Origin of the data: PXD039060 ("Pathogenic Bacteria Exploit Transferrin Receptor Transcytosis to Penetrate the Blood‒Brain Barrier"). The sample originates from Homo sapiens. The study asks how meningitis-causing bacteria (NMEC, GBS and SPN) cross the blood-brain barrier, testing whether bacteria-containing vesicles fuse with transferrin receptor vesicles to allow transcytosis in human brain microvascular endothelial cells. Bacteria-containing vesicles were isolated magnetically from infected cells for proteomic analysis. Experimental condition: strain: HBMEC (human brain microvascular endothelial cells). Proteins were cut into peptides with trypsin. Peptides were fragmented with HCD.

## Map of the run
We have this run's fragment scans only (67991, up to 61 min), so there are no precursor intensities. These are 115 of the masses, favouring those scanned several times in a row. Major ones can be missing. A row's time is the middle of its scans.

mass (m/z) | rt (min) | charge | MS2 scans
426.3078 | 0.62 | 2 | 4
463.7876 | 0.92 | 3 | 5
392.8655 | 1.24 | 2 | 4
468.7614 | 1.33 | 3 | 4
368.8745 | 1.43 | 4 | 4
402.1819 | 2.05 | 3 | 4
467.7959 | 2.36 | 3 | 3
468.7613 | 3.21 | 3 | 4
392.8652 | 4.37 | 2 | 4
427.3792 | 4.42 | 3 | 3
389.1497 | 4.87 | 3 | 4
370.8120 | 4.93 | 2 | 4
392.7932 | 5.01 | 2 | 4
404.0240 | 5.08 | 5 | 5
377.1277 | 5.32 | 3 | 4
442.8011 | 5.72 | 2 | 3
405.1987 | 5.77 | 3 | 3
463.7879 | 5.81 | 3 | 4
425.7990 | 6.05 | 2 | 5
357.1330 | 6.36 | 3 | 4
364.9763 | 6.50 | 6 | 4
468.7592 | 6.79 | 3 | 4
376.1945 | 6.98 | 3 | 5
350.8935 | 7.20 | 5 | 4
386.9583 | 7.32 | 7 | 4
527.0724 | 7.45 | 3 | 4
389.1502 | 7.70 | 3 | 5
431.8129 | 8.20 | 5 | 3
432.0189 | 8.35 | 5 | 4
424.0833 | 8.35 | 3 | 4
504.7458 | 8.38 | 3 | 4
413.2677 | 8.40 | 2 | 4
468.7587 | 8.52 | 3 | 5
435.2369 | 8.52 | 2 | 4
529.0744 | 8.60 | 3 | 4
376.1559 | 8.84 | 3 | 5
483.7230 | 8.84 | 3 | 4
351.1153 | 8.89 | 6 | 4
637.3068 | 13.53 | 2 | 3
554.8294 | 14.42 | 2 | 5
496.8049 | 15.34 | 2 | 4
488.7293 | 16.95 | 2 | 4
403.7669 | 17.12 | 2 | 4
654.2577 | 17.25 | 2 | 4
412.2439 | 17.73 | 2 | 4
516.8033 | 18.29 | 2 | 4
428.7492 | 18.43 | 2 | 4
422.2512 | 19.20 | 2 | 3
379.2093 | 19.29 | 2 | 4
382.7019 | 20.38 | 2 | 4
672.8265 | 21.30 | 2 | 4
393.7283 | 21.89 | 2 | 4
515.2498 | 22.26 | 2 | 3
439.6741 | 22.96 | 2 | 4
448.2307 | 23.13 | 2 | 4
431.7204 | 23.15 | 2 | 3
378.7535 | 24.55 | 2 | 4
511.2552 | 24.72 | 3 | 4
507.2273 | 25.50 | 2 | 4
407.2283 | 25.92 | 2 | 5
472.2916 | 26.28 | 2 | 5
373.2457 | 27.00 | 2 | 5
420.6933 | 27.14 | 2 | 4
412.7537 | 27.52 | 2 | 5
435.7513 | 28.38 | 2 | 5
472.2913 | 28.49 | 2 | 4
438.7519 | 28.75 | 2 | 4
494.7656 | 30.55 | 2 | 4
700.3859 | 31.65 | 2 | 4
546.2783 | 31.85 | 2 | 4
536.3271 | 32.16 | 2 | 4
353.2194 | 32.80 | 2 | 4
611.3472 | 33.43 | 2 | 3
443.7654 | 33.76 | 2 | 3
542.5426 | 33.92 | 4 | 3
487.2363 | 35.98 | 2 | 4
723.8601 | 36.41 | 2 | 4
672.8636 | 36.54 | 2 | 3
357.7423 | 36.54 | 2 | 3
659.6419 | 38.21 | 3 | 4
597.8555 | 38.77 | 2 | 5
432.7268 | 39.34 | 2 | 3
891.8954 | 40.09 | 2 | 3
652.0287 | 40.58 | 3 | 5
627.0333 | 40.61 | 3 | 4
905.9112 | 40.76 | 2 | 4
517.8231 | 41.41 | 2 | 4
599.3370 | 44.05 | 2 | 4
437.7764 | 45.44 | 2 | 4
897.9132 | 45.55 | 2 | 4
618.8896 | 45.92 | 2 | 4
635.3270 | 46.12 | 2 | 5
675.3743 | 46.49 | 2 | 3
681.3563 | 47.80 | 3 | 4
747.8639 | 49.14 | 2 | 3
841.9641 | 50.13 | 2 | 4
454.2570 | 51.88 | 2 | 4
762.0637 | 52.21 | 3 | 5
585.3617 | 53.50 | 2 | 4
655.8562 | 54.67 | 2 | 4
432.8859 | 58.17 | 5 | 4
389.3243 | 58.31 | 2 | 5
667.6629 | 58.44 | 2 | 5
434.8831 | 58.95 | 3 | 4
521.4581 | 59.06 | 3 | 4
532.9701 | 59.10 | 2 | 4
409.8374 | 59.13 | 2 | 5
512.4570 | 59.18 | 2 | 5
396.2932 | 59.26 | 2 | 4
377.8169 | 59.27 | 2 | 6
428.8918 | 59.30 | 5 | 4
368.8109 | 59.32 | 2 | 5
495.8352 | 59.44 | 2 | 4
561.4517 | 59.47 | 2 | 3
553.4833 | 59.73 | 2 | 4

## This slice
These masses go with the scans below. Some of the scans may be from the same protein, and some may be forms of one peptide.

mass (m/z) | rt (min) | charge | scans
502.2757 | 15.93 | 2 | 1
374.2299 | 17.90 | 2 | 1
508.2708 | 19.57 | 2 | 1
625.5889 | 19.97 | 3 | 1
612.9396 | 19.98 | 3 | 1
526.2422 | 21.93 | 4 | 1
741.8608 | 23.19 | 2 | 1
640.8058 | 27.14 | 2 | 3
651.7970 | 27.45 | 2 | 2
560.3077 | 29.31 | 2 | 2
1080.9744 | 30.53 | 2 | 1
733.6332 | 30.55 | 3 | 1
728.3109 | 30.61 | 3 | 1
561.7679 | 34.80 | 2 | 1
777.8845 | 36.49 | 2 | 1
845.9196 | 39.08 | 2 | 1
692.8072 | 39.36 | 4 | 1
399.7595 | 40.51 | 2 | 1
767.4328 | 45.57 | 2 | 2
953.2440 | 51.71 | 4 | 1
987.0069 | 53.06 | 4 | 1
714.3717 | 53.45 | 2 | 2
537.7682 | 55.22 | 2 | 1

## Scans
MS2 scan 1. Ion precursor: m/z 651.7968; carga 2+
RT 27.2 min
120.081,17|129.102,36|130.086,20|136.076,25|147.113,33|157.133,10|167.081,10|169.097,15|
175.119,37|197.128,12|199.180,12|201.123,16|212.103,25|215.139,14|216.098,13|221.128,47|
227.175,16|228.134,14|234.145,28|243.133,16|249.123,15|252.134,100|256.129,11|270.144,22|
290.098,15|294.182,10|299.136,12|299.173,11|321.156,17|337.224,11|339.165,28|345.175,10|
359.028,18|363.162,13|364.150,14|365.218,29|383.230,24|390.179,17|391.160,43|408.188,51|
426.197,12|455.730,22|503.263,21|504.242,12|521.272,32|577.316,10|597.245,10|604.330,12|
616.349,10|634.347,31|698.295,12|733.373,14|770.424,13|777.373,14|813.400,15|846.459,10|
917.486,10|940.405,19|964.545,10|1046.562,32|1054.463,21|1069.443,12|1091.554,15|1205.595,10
What each peak is:
120.08,immonium F
129.10,y1-H2O
130.09,y1-NH3
147.11,y1
221.13,a2
234.15,y2
249.12,b2
345.18,y3-H2O
364.15,b3
391.16,int(FDQ)
504.24,int(FDQL)
597.25,y5
698.30,y6
940.41,b8
1054.46,y9
1069.44,b9
Match: TFDQLTPDESK with a sodium ion in place of a proton (+21.982 Da) (unlocalised)
Conf.: very likely

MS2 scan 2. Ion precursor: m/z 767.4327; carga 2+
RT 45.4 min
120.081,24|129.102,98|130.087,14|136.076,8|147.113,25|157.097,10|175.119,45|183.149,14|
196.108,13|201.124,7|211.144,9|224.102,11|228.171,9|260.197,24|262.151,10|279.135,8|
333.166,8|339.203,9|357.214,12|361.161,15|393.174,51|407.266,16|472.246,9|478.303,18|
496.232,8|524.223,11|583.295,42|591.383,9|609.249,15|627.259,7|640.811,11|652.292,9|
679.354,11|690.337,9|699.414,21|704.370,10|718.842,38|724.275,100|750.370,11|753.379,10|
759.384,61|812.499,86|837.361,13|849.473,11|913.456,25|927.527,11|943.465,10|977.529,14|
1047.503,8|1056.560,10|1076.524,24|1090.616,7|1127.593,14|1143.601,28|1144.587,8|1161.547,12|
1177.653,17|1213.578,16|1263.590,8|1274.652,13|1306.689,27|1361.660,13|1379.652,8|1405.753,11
What each peak is:
120.08,immonium F
129.10,y1-H2O
130.09,y1-NH3
147.11,y1
211.14,b2-NH3
228.17,b2
260.20,y2
339.20,b3-H2O
357.21,b3
407.27,y3
478.30,y4
591.38,y5
849.47,y7
943.47,b8
977.53,y8
1056.56,b9
1090.62,y9
1127.59,b10
1177.65,y10
1274.65,b11
1306.69,y11
1405.75,y12
Match: KVESLQEEIAFLK
Conf.: near certain

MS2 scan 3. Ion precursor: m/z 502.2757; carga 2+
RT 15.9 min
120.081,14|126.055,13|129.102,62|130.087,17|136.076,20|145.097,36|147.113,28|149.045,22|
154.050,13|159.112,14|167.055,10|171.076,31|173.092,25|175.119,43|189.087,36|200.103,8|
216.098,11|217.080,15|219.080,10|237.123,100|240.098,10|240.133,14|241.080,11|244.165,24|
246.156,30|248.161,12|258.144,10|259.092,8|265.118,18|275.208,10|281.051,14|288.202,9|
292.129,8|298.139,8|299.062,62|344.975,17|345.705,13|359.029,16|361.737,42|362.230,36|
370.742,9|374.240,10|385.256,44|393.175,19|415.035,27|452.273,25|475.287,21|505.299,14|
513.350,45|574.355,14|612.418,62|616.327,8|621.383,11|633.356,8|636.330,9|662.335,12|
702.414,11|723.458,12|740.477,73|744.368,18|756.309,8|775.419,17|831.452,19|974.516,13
What each peak is:
129.10,y1-H2O
130.09,y1-NH3
145.10,a2
147.11,y1
173.09,b2
374.24,y4
475.29,y5
574.36,y6
702.41,y7
831.45,y8
Match: TAEQVTGGIK
Conf.: very likely

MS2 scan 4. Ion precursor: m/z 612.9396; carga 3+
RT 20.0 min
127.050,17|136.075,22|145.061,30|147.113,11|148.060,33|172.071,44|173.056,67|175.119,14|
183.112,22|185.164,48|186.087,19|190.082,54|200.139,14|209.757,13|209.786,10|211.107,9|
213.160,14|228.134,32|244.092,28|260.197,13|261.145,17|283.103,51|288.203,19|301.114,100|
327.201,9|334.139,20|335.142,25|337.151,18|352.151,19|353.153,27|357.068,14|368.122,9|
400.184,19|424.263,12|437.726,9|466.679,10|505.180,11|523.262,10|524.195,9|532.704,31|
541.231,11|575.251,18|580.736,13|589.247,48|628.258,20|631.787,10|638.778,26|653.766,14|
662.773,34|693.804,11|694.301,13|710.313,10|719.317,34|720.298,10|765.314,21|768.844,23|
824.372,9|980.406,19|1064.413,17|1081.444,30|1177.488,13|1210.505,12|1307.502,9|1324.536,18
What each peak is:
145.06,a2
148.06,y1
173.06,b2
185.16,int(VI-CO)
186.09,int(GQ)
200.14,int(QV-CO)
213.16,int(VI)
228.13,int(QV)
244.09,int(NE)
261.15,y2
283.10,b3-H2O
301.11,b3
327.20,int(VIN)
368.12,int(HDD)
400.18,b4
505.18,int(HHDD)
541.23,y9++
628.26,y5
653.77,y11-H2O++
662.77,y11++
710.31,y12-H2O++
719.32,y12++
765.31,y6
768.84,y13++
824.37,y14-NH3++
980.41,y8
1210.51,y10
1307.50,y11-NH3
1324.54,y11
Match: DGQVINETSQHHDDLE
Conf.: near certain

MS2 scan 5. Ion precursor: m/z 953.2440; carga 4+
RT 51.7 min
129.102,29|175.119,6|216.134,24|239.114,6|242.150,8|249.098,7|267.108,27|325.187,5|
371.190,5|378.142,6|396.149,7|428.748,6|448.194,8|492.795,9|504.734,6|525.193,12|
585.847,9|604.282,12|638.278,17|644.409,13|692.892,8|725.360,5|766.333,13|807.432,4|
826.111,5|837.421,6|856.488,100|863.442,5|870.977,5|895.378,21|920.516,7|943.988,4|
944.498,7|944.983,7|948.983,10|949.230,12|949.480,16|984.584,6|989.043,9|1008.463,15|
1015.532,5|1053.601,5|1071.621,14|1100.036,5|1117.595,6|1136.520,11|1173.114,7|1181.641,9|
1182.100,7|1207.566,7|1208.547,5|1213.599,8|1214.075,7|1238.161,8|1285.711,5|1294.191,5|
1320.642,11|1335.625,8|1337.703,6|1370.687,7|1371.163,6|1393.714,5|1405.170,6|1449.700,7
What each peak is:
175.12,y1
216.13,int(SK)
239.11,a2
242.15,int(IQ)
249.10,b2-H2O
267.11,b2
371.19,int(EIQ)
378.14,b3-H2O
396.15,b3
428.75,y8++
448.19,b7++
492.80,y9++
504.73,b8++
525.19,b4
585.85,y11++
604.28,b10++
638.28,b5
644.41,y6
692.89,y13++
766.33,b6
856.49,y8
870.98,y16++
895.38,b7
920.52,y17++
948.98,p-NH3++++
949.23,p-NH3++++ M+1
949.48,p-NH3++++ M+2
984.58,y9
989.04,y18++
1008.46,b8
1015.53,y27+++
1053.60,y10-H2O
1071.62,y10
1117.60,y20++
1136.52,b9
1173.11,y21-NH3++
1207.57,b10
1238.16,y22++
1285.71,y12
1320.64,b22++
1335.63,b11
1337.70,y24++
1405.17,b24-NH3++
Match: HEEEIQELQAQIQEQHVQIDVDVSKPDLTAALR
Conf.: near certain

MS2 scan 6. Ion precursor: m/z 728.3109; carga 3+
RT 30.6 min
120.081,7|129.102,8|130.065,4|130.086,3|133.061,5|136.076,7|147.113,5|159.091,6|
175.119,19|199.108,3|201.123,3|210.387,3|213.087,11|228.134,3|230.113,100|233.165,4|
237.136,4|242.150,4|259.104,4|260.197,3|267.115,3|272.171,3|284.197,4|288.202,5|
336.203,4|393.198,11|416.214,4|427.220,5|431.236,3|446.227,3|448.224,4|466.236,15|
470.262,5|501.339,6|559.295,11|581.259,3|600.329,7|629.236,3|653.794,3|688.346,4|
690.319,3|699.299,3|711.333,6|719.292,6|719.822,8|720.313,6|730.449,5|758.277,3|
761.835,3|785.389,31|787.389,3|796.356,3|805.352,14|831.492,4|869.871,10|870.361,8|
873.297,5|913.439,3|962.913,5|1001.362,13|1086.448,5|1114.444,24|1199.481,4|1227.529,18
What each peak is:
159.09,immonium W
175.12,y1
259.10,b3
393.20,y8++
431.24,y4
448.22,y9-H2O++
559.30,y6
699.30,y20+++
761.84,y15++
785.39,y8
805.35,y16++
869.87,y17++
962.91,y18++
Match: SGNWESSEGWGAQPEGAGAQR + a sodium ion in place of a proton (+21.982 Da) (site open)
Conf.: very likely

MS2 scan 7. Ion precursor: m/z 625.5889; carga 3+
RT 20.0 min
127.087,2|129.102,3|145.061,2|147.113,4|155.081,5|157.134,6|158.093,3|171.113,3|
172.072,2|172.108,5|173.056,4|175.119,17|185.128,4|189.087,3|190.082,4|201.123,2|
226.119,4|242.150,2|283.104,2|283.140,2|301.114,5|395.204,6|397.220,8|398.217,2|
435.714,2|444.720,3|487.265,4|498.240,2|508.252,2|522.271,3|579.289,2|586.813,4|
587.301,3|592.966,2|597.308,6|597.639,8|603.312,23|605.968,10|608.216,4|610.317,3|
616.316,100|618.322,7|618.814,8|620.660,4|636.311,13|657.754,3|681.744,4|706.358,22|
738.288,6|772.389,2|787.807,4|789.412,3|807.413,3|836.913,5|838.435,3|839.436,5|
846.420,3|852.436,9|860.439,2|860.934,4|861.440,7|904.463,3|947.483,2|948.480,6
What each peak is:
145.06,a2
173.06,b2
283.10,b3-H2O
301.11,b3
681.74,y11++
738.29,y12++
Match: DGQVINETSQHHDDLE, carrying a potassium ion in place of a proton (+37.956 Da) at an undetermined site
Conf.: toss-up

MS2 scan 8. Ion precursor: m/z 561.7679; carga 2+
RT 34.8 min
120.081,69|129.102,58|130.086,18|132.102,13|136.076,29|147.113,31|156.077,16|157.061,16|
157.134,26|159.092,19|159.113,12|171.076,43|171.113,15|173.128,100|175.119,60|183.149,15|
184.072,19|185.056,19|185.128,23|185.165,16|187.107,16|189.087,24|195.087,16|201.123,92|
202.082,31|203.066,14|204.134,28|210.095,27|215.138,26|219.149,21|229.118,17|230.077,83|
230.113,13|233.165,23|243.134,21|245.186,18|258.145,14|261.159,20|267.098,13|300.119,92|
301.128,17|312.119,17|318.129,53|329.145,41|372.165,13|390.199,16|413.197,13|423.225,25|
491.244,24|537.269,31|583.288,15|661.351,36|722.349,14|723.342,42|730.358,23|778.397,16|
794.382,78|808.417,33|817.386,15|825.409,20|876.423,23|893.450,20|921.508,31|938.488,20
What each peak is:
120.08,immonium F
129.10,y1-H2O
130.09,y1-NH3
147.11,y1
159.09,immonium W
202.08,a2
230.08,b2
258.15,y2-H2O
312.12,b3-NH3
329.15,b3
372.17,int(AWN)
423.23,y3
537.27,y4
723.34,y5
794.38,y6
876.42,y7-NH3
893.45,y7
Match: NDVAWNFEK
Conf.: near certain

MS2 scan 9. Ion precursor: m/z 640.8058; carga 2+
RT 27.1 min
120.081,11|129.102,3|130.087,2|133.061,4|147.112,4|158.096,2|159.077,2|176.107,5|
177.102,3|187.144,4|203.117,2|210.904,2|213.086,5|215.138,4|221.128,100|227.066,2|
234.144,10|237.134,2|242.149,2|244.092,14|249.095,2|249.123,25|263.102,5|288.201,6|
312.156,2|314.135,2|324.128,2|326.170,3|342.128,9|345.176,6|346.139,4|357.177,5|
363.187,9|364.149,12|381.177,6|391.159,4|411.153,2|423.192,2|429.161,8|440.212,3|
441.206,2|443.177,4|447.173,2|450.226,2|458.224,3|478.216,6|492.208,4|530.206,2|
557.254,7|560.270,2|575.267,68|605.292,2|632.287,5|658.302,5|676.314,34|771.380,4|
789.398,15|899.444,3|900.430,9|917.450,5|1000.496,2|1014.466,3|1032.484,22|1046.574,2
Relative to scan 1, this peptide measures about 21.98 Da lighter. Recurring here: that scan's b2, b3, y1 and y2. Shifted by that mass: that scan's y5 to 575.27, y6 to 676.31, y9 to 1032.48.
What each peak is:
120.08,immonium F
129.10,y1-H2O
130.09,y1-NH3
147.11,y1
187.14,int(LT-CO)
213.09,int(PD)
215.14,int(LT)
221.13,a2
234.14,y2
242.15,int(QL)
244.09,int(DQ)
249.12,b2
263.10,int(FD)
314.14,int(TPD)
342.13,int(PDE)
345.18,y3-H2O
346.14,b3-H2O
357.18,int(DQL)
363.19,y3
364.15,b3
391.16,int(FDQ)
429.16,int(PDES)
443.18,int(TPDE)
450.23,y8-H2O++
458.22,int(DQLT)
478.22,y4
492.21,b4
557.25,y5-H2O
575.27,y5
605.29,b5
632.29,p-NH3++
658.30,y6-H2O
676.31,y6
771.38,y7-H2O
789.40,y7
899.44,y8-H2O
900.43,y8-NH3
917.45,y8
1014.47,y9-H2O
1032.48,y9
Match: TFDQLTPDESK
Conf.: near certain

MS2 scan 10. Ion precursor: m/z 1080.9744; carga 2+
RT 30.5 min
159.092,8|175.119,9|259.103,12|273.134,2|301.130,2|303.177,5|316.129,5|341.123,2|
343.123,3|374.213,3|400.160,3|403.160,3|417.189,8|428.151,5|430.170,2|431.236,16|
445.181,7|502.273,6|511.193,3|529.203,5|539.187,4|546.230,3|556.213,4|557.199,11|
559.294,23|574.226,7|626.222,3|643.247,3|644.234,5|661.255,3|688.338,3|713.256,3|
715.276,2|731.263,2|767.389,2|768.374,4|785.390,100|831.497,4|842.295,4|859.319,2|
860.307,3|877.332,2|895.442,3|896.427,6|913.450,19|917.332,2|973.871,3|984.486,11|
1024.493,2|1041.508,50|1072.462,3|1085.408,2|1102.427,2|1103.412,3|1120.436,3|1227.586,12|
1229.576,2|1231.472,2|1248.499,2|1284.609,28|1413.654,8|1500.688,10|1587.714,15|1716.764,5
Against scan 6, this peptide measures about 21.98 Da lighter. The peaks in common include that scan's b3, y1, y4, y6 and y8.
What each peak is:
159.09,immonium W
175.12,y1
259.10,b3
273.13,int(NW-CO)
301.13,int(NW)
303.18,y2
316.13,int(WE)
374.21,y3
403.16,int(WES)
417.19,a4
430.17,int(NWE)
431.24,y4
445.18,b4
502.27,y5
546.23,a5
556.21,b5-H2O
557.20,b5-NH3
559.29,y6
574.23,b5
643.25,b6-H2O
644.23,b6-NH3
661.26,b6
688.34,y7
731.26,b7-NH3
785.39,y8
859.32,b8-H2O
860.31,b8-NH3
877.33,b8
895.44,y9-H2O
896.43,y9-NH3
913.45,y9
917.33,b9-NH3
984.49,y10
1041.51,y11
1072.46,p-NH3++
1102.43,b10-H2O
1103.41,b10-NH3
1120.44,b10
1227.59,y12
1231.47,b12-NH3
1248.50,b12
1284.61,y13
1413.65,y14
1500.69,y15
1587.71,y16
1716.76,y17
Match: SGNWESSEGWGAQPEGAGAQR
Conf.: near certain

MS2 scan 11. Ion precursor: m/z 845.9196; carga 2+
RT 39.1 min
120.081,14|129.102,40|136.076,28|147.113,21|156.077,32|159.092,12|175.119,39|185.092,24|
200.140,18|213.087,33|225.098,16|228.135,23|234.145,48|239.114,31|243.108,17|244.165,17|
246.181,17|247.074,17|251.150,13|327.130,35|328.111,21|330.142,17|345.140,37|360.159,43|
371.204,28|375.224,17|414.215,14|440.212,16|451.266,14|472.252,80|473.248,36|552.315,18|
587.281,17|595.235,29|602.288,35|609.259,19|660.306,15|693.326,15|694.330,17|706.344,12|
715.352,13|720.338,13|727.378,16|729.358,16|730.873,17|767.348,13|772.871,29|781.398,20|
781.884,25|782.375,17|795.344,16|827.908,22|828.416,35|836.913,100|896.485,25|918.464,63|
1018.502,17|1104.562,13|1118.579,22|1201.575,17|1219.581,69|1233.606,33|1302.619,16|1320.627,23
What each peak is:
129.10,y1-H2O
147.11,y1
200.14,int(NL-CO)
213.09,b2-H2O
225.10,int(HS)
228.14,int(NL)
234.15,y2
239.11,int(TH)
327.13,b3-H2O
328.11,b3-NH3
345.14,b3
371.20,y3
440.21,b4-H2O
472.25,y4
587.28,y5
595.24,b5
720.34,b13-H2O++
729.36,b13++
730.87,y13++
772.87,b14++
781.40,y14++
795.34,b7
836.91,p-H2O++
896.49,y8
1104.56,b10
1201.58,b11-H2O
1219.58,b11
1233.61,y11
1302.62,b12-H2O
1320.63,b12
Match: ETNLDSLPLVDTHSK + a sodium ion in place of a proton (+21.982 Da) (site open)
Conf.: very likely

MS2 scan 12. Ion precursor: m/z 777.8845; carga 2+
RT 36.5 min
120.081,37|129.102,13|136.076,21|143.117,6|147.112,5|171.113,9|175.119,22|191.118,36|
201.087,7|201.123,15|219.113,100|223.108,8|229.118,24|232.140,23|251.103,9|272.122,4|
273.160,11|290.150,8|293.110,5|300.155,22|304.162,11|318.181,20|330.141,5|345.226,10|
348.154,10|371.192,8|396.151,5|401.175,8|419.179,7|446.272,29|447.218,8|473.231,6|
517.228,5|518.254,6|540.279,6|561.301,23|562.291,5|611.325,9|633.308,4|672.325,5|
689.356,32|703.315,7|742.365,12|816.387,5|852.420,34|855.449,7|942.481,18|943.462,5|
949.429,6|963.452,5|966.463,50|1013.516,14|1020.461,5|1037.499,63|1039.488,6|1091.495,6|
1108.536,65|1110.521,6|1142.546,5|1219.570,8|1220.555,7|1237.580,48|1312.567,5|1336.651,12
What each peak is:
120.08,immonium F
136.08,immonium Y
143.12,int(AV-CO)
171.11,int(AV)
175.12,y1
191.12,a2
201.09,int(EA)
201.12,int(VE-CO)
219.11,b2
229.12,int(VE)
232.14,y2
272.12,int(EAA)
300.16,int(AVE)
318.18,b3
345.23,y3
371.19,int(AVEA)
446.27,y4
561.30,y5
672.33,y6-NH3
689.36,y6
852.42,y7
949.43,y8-NH3
966.46,y8
1037.50,y9
1108.54,y10
1219.57,y11-H2O
1220.56,y11-NH3
1237.58,y11
1336.65,y12
Match: FAVEAANYQDTIGR
Conf.: near certain

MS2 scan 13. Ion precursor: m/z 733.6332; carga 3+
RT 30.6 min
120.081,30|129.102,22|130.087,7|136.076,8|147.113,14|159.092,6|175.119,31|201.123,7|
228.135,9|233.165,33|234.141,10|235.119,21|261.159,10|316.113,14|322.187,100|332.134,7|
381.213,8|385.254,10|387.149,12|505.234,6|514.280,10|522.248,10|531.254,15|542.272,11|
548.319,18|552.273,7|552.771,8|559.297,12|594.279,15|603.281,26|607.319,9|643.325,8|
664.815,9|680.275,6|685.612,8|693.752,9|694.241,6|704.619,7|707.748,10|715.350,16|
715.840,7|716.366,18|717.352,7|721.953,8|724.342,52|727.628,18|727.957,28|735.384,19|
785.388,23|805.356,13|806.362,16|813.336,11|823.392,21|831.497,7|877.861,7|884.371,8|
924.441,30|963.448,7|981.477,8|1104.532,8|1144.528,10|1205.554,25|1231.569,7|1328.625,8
What each peak is:
159.09,immonium W
175.12,y1
542.27,y6-NH3
559.30,y6
685.61,y19+++
704.62,y20+++
727.63,p-H2O+++
727.96,p-NH3+++
785.39,y8
813.34,y16++
877.86,y17++
Match: SGNWESSEGWGAQPEGAGAQR, carrying a calcium ion in place of two protons (+37.947 Da) at an undetermined site
Conf.: toss-up

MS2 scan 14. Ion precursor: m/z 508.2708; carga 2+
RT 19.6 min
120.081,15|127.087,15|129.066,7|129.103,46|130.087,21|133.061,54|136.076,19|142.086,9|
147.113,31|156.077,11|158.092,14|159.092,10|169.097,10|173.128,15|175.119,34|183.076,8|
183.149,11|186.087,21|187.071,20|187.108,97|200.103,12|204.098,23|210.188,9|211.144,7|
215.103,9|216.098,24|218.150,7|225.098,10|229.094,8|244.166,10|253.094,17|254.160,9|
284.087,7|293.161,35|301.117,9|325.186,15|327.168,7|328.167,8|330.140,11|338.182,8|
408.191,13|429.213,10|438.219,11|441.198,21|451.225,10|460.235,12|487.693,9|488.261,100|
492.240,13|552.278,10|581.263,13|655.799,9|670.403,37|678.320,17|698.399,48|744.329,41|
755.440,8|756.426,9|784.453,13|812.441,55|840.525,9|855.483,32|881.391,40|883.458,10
What each peak is:
133.06,y1
136.08,immonium Y
186.09,y2-H2O
187.07,y2-NH3
204.10,y2
254.16,b2
293.16,b5++
301.12,y3-NH3
325.19,int(PIN)
429.21,int(PYAP)
488.26,b4
670.40,a6
698.40,b6
812.44,b7
Match: RPYAPINAN
Conf.: near certain

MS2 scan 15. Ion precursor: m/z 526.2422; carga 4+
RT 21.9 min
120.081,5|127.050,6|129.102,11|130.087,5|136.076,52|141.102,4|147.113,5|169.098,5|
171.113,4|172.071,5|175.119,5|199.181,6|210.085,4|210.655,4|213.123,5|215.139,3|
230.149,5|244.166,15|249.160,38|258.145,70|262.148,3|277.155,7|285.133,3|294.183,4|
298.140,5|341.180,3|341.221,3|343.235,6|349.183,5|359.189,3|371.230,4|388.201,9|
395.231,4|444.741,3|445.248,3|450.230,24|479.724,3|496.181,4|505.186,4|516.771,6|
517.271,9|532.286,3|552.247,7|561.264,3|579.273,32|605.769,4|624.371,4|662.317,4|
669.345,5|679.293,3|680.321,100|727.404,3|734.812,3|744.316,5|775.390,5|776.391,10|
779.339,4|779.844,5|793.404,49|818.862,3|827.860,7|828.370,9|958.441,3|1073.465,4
What each peak is:
120.08,immonium F
129.10,y1-H2O
130.09,y1-NH3
136.08,immonium Y
147.11,y1
249.16,a2
277.16,b2
294.18,y2
298.14,int(PAE)
395.23,y3
479.72,y8++
532.29,y4
552.25,y14+++
605.77,y10++
669.35,y5
679.29,y11++
734.81,y12-H2O++
779.34,y13++
779.84,y13++ M+1
818.86,y14-H2O++
827.86,y14++
958.44,y8
1073.47,y9
Match: YLGNPAEFHDSSDHHTFK
Conf.: near certain

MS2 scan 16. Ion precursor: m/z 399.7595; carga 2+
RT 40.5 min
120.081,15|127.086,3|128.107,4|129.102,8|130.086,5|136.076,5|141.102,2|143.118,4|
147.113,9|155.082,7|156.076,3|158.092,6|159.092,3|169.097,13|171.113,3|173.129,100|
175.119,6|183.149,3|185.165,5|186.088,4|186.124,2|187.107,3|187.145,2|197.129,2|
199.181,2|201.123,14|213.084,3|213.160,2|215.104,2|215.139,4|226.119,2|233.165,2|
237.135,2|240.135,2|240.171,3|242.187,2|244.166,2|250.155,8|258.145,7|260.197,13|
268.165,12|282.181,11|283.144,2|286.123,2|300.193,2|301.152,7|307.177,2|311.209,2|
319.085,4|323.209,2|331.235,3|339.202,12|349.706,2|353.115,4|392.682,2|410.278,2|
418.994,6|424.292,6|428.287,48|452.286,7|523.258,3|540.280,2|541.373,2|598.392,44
What each peak is:
129.10,y1-H2O
130.09,y1-NH3
141.10,int(PA-CO)
143.12,int(LG-CO)
147.11,y1
169.10,int(PA)
171.11,int(LG)
173.13,a2
201.12,b2
240.14,b3-H2O
242.19,y2-H2O
258.15,b3
260.20,y2
268.17,int(GLP)
282.18,int(LPA)
331.24,y3
339.20,int(GLPA)
410.28,y4-H2O
428.29,y4
541.37,y5
598.39,y6
Match: SLGLPALK
Conf.: near certain

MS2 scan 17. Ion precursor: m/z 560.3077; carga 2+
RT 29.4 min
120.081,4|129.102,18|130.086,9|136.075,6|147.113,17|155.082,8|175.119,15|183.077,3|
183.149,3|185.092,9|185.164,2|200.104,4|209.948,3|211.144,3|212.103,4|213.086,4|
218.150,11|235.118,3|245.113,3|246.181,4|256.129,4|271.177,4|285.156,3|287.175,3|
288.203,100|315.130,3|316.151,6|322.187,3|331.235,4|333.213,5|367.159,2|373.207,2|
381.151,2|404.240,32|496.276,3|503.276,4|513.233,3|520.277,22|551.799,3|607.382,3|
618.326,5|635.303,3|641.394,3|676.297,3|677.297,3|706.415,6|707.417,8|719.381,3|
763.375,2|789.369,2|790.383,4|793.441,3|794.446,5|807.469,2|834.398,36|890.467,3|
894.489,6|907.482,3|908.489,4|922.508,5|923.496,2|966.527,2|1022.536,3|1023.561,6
What each peak is:
129.10,y1-H2O
130.09,y1-NH3
136.08,immonium Y
147.11,y1
155.08,b2
218.15,y2
256.13,b3
331.24,y3
367.16,b4-H2O
503.28,y9-NH3++
513.23,b5
551.80,p-NH3++
607.38,y5
676.30,b6
789.37,b7
1022.54,y9
Match: PGTEQYLLAK
Conf.: near certain

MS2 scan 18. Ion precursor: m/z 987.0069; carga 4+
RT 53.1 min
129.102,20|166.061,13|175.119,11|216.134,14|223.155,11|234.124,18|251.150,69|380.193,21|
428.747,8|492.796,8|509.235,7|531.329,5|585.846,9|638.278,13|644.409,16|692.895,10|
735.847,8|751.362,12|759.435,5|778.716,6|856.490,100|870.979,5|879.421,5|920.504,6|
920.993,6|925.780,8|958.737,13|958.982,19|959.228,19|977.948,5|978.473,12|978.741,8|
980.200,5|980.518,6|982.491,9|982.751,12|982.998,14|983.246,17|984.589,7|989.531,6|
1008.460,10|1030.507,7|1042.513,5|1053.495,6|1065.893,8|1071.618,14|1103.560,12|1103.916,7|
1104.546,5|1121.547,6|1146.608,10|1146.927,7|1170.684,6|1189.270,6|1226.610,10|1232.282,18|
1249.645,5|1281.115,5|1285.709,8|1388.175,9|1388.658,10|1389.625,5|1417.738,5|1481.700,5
Relative to scan 5, the neutral mass is about 135.05 Da heavier. The peaks in common include scan 5's y9, y9++, y10, y11++, y12, y13++, y16++ and y17++. Shifted by that mass, divided by the ion's charge: scan 5's b22++ to 1388.18 (b23++ here).
What each peak is:
175.12,y1
216.13,int(SK)
223.16,a2
251.15,b2
380.19,b3
428.75,y8++
492.80,y9++
509.24,b4
531.33,y5
585.85,y11++
638.28,b5
644.41,y6
692.90,y13++
751.36,b6
759.44,y7
856.49,y8
870.98,y16++
879.42,b7
920.50,y17++
925.78,b23+++
958.74,y33++++
958.98,y33++++ M+1
959.23,y33++++ M+2
982.75,p-NH3++++
983.00,p-NH3++++ M+1
983.25,p-NH3++++ M+2
984.59,y9
1008.46,b8
1030.51,b26+++
1053.50,b17++
1071.62,y10
1121.55,b9
1170.68,y11
1189.27,y31+++
1232.28,y32+++
1281.12,b21++
1285.71,y12
1388.18,b23++
Match: LHEEEIQELQAQIQEQHVQIDVDVSKPDLTAALR with a sodium ion in place of a proton (+21.982 Da) (unlocalised)
Conf.: very likely

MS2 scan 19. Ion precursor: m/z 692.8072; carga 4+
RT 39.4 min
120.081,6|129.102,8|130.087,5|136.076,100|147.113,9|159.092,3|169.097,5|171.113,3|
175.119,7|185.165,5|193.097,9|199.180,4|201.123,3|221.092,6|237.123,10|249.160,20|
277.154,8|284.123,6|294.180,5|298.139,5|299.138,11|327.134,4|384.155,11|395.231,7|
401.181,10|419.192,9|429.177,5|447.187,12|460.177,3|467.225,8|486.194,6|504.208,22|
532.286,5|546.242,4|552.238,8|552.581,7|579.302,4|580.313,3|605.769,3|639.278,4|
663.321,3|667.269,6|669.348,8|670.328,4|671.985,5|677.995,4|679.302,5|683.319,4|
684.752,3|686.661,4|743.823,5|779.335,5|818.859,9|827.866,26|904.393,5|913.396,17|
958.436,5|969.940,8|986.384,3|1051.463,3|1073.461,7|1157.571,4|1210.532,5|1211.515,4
Relative to scan 15, the neutral mass is about 666.26 Da heavier. Recurring here: scan 15's y5, y8, y9, y10++, y11++, y13++, y14++ and y14+++.
What each peak is:
120.08,immonium F
129.10,y1-H2O
130.09,y1-NH3
136.08,immonium Y
147.11,y1
169.10,int(PA)
171.11,int(LG)
193.10,int(YG-CO)
221.09,int(YG)
277.15,y2-NH3
284.12,b3
294.18,y2
298.14,int(PAE)
299.14,int(YY-CO)
327.13,int(YY)
384.16,int(YGY)
395.23,y3
419.19,a4
429.18,b4-H2O
447.19,b4
486.19,b5-H2O
504.21,b5
532.29,y4
552.24,y14+++
605.77,y10++
639.28,a6
667.27,b6
669.35,y5
679.30,y11++
743.82,y12++
779.34,y13++
818.86,y14-H2O++
827.87,y14++
904.39,y16-H2O++
913.40,y16++
958.44,y8
969.94,y17++
1051.46,y18++
1073.46,y9
1210.53,y10
1211.52,b11
Match: [Gln->pyro-Glu]-QATYGYYLGNPAEFHDSSDHHTFK
Conf.: near certain

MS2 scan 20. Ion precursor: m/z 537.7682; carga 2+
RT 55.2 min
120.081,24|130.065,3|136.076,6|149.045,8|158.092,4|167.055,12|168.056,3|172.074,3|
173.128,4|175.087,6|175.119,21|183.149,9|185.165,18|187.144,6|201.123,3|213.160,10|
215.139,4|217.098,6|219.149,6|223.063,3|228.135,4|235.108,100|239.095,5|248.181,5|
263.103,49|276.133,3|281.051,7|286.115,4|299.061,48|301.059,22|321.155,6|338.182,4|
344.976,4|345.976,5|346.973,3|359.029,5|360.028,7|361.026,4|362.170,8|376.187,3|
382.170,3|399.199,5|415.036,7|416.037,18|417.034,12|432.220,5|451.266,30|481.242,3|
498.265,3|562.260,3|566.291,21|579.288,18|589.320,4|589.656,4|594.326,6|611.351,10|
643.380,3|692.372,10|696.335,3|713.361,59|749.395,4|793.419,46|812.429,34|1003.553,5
What each peak is:
120.08,immonium F
136.08,immonium Y
158.09,y1-NH3
175.12,y1
235.11,a2
263.10,b2
321.16,y2-NH3
338.18,y2
362.17,b3
376.19,int(FDI)
451.27,y3
566.29,y4
696.34,y5-NH3
713.36,y5
812.43,y6
Match: DFVFDIYR
Conf.: near certain

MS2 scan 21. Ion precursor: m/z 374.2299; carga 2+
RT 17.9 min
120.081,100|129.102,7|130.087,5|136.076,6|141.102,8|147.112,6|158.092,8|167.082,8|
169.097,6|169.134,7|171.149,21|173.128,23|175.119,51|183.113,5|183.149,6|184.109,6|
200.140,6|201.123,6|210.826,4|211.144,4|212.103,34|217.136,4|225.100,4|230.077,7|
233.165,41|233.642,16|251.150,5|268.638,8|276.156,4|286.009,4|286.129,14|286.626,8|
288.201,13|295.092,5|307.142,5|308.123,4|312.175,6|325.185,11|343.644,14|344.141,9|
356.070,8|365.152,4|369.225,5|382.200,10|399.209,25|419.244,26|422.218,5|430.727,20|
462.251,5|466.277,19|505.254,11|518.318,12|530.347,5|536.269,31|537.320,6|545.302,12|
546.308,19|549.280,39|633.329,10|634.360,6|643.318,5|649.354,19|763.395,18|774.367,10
What each peak is:
158.09,y1-NH3
175.12,y1
183.15,a2
211.14,b2
233.64,y4++
369.23,y3
466.28,y4
537.32,y5
634.36,y6
Match: LPAPPPR
Conf.: very likely

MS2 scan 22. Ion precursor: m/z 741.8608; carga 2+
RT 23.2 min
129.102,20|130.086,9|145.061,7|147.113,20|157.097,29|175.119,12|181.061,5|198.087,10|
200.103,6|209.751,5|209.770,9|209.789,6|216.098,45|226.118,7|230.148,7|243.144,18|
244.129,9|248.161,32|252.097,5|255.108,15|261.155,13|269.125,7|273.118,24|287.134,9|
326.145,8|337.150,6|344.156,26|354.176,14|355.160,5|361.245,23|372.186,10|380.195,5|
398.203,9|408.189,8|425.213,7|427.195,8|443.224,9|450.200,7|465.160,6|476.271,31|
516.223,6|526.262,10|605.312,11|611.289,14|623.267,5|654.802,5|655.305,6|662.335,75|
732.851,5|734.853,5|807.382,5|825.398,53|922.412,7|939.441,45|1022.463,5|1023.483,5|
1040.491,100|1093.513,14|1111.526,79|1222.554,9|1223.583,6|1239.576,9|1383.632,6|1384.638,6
What each peak is:
129.10,a2
130.09,y1-NH3
145.06,int(GS)
147.11,y1
157.10,b2
198.09,int(SQ-H2O)
200.10,int(QA)
216.10,int(SQ)
226.12,b3-H2O
230.15,y2-H2O
244.13,b3
248.16,y2
255.11,int(GSQ-H2O)
269.13,int(SQA-H2O)
273.12,int(GSQ)
287.13,int(SQA)
344.16,int(GSQA)
354.18,b4-H2O
355.16,b4-NH3
361.25,y3
372.19,b4
425.21,b5-H2O
443.22,b5
450.20,int(ATNY)
465.16,int(YGED)
476.27,y4
526.26,b6-H2O
605.31,y5
611.29,y11-H2O++
654.80,y12-H2O++
655.31,y12-H2O++ M+1
662.34,y6
732.85,p-H2O++
807.38,y7-H2O
825.40,y7
922.41,y8-NH3
939.44,y8
1040.49,y9
1093.51,y10-H2O
1111.53,y10
1222.55,y11-NH3
1239.58,y11
1383.63,y13
1384.64,y13 M+1
Match: VGSQATNYGEDLTK
Conf.: near certain

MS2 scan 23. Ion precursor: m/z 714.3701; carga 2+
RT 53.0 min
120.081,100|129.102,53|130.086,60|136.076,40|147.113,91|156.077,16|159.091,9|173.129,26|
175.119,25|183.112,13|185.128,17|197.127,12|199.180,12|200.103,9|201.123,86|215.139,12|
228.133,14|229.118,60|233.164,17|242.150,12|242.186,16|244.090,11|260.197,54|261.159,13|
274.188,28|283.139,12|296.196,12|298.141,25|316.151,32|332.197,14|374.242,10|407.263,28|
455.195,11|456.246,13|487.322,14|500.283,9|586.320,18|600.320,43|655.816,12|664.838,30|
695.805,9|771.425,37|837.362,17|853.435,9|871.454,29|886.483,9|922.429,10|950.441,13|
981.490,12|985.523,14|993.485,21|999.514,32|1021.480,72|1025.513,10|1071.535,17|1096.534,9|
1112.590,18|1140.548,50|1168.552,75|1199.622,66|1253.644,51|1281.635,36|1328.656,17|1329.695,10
Compared with scan 2, this peptide measures about 106.13 Da lighter. Shared peaks include scan 2's y1, y2 and y3. Moved by the same mass: scan 2's b9 to 950.44 (b8 here), b10 to 1021.48 (b9 here), b11 to 1168.55 (b10 here).
What each peak is:
120.08,immonium F
129.10,y1-H2O
130.09,y1-NH3
147.11,y1
185.13,int(IA)
201.12,a2
229.12,b2
233.16,int(FL-CO)
242.15,int(LQ)
242.19,y2-H2O
260.20,y2
261.16,int(FL)
298.14,b3-H2O
316.15,b3
332.20,int(IAF)
407.26,y3
600.32,y10++
664.84,y11++
837.36,b7
853.44,y7-H2O
871.45,y7
950.44,b8
981.49,y8-H2O
993.49,a9
999.51,y8
1021.48,b9
1112.59,y9
1140.55,a10
1168.55,b10
1199.62,y10
1253.64,a11
1281.64,b11
1328.66,y11
Match: VESLQEEIAFLK with a sodium ion in place of a proton (+21.982 Da); the site is not settled
Conf.: very likely

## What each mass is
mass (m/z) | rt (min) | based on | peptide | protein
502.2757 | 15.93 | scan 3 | TAEQVTGGIK | PAFAH1B3
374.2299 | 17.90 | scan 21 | LPAPPPR | TCIRG1 (or a close relative)
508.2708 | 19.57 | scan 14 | RPYAPINAN | MTA2
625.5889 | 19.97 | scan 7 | DGQVINETSQHHDDLE with a potassium ion in place of a proton (+37.956 Da) (unlocalised) (only a guess) | VIM, if the peptide is right
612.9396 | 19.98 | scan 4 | DGQVINETSQHHDDLE | VIM
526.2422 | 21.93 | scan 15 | YLGNPAEFHDSSDHHTFK | RCN1
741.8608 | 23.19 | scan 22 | VGSQATNYGEDLTK | RCN1
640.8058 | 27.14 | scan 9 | TFDQLTPDESK | RCN1
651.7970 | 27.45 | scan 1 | TFDQLTPDESK + a sodium ion in place of a proton (+21.982 Da) (site open) | RCN1
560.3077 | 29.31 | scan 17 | PGTEQYLLAK | SNX9
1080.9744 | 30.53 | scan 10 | SGNWESSEGWGAQPEGAGAQR | SNX9
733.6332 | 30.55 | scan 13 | SGNWESSEGWGAQPEGAGAQR and a calcium ion in place of two protons (+37.947 Da), position not fixed by the fragments (only a guess) | SNX9, if the peptide is right
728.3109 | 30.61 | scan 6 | SGNWESSEGWGAQPEGAGAQR with a sodium ion in place of a proton (+21.982 Da); the site is not settled | SNX9
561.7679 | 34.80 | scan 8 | NDVAWNFEK | GPX1
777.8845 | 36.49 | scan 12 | FAVEAANYQDTIGR | VIM
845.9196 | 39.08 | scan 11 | ETNLDSLPLVDTHSK with a sodium ion in place of a proton (+21.982 Da) (unlocalised) | VIM
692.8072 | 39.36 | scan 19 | [Gln->pyro-Glu]-QATYGYYLGNPAEFHDSSDHHTFK | RCN1
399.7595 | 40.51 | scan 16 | SLGLPALK | ARL1
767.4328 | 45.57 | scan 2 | KVESLQEEIAFLK | VIM
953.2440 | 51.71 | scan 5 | HEEEIQELQAQIQEQHVQIDVDVSKPDLTAALR | VIM
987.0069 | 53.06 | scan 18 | LHEEEIQELQAQIQEQHVQIDVDVSKPDLTAALR with a sodium ion in place of a proton (+21.982 Da) (unlocalised) | VIM
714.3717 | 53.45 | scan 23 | VESLQEEIAFLK plus a sodium ion in place of a proton (+21.982 Da), site not determined | VIM
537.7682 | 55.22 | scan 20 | DFVFDIYR | CDC123

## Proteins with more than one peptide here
- Scans 1, 9, 15, 19 and 22: 4 peptides of Reticulocalbin-1 (RCN1, Q15293). These scans cover residues 71-81, 142-165 and 313-326 of its 331 residues.
- Scans 2, 4, 5, 11, 12, 18 and 23: 7 peptides of Vimentin (VIM, P08670). These scans cover residues 223-235, 237-270, 351-364, 425-439 and 451-466 of its 466 residues. Scan 7 may belong here too.
- Scans 6, 10 and 17: 2 peptides of Sorting nexin-9 (SNX9, Q9Y5X1). These scans cover residues 116-136 and 214-223 of its 595 residues. Scan 13 may belong here too.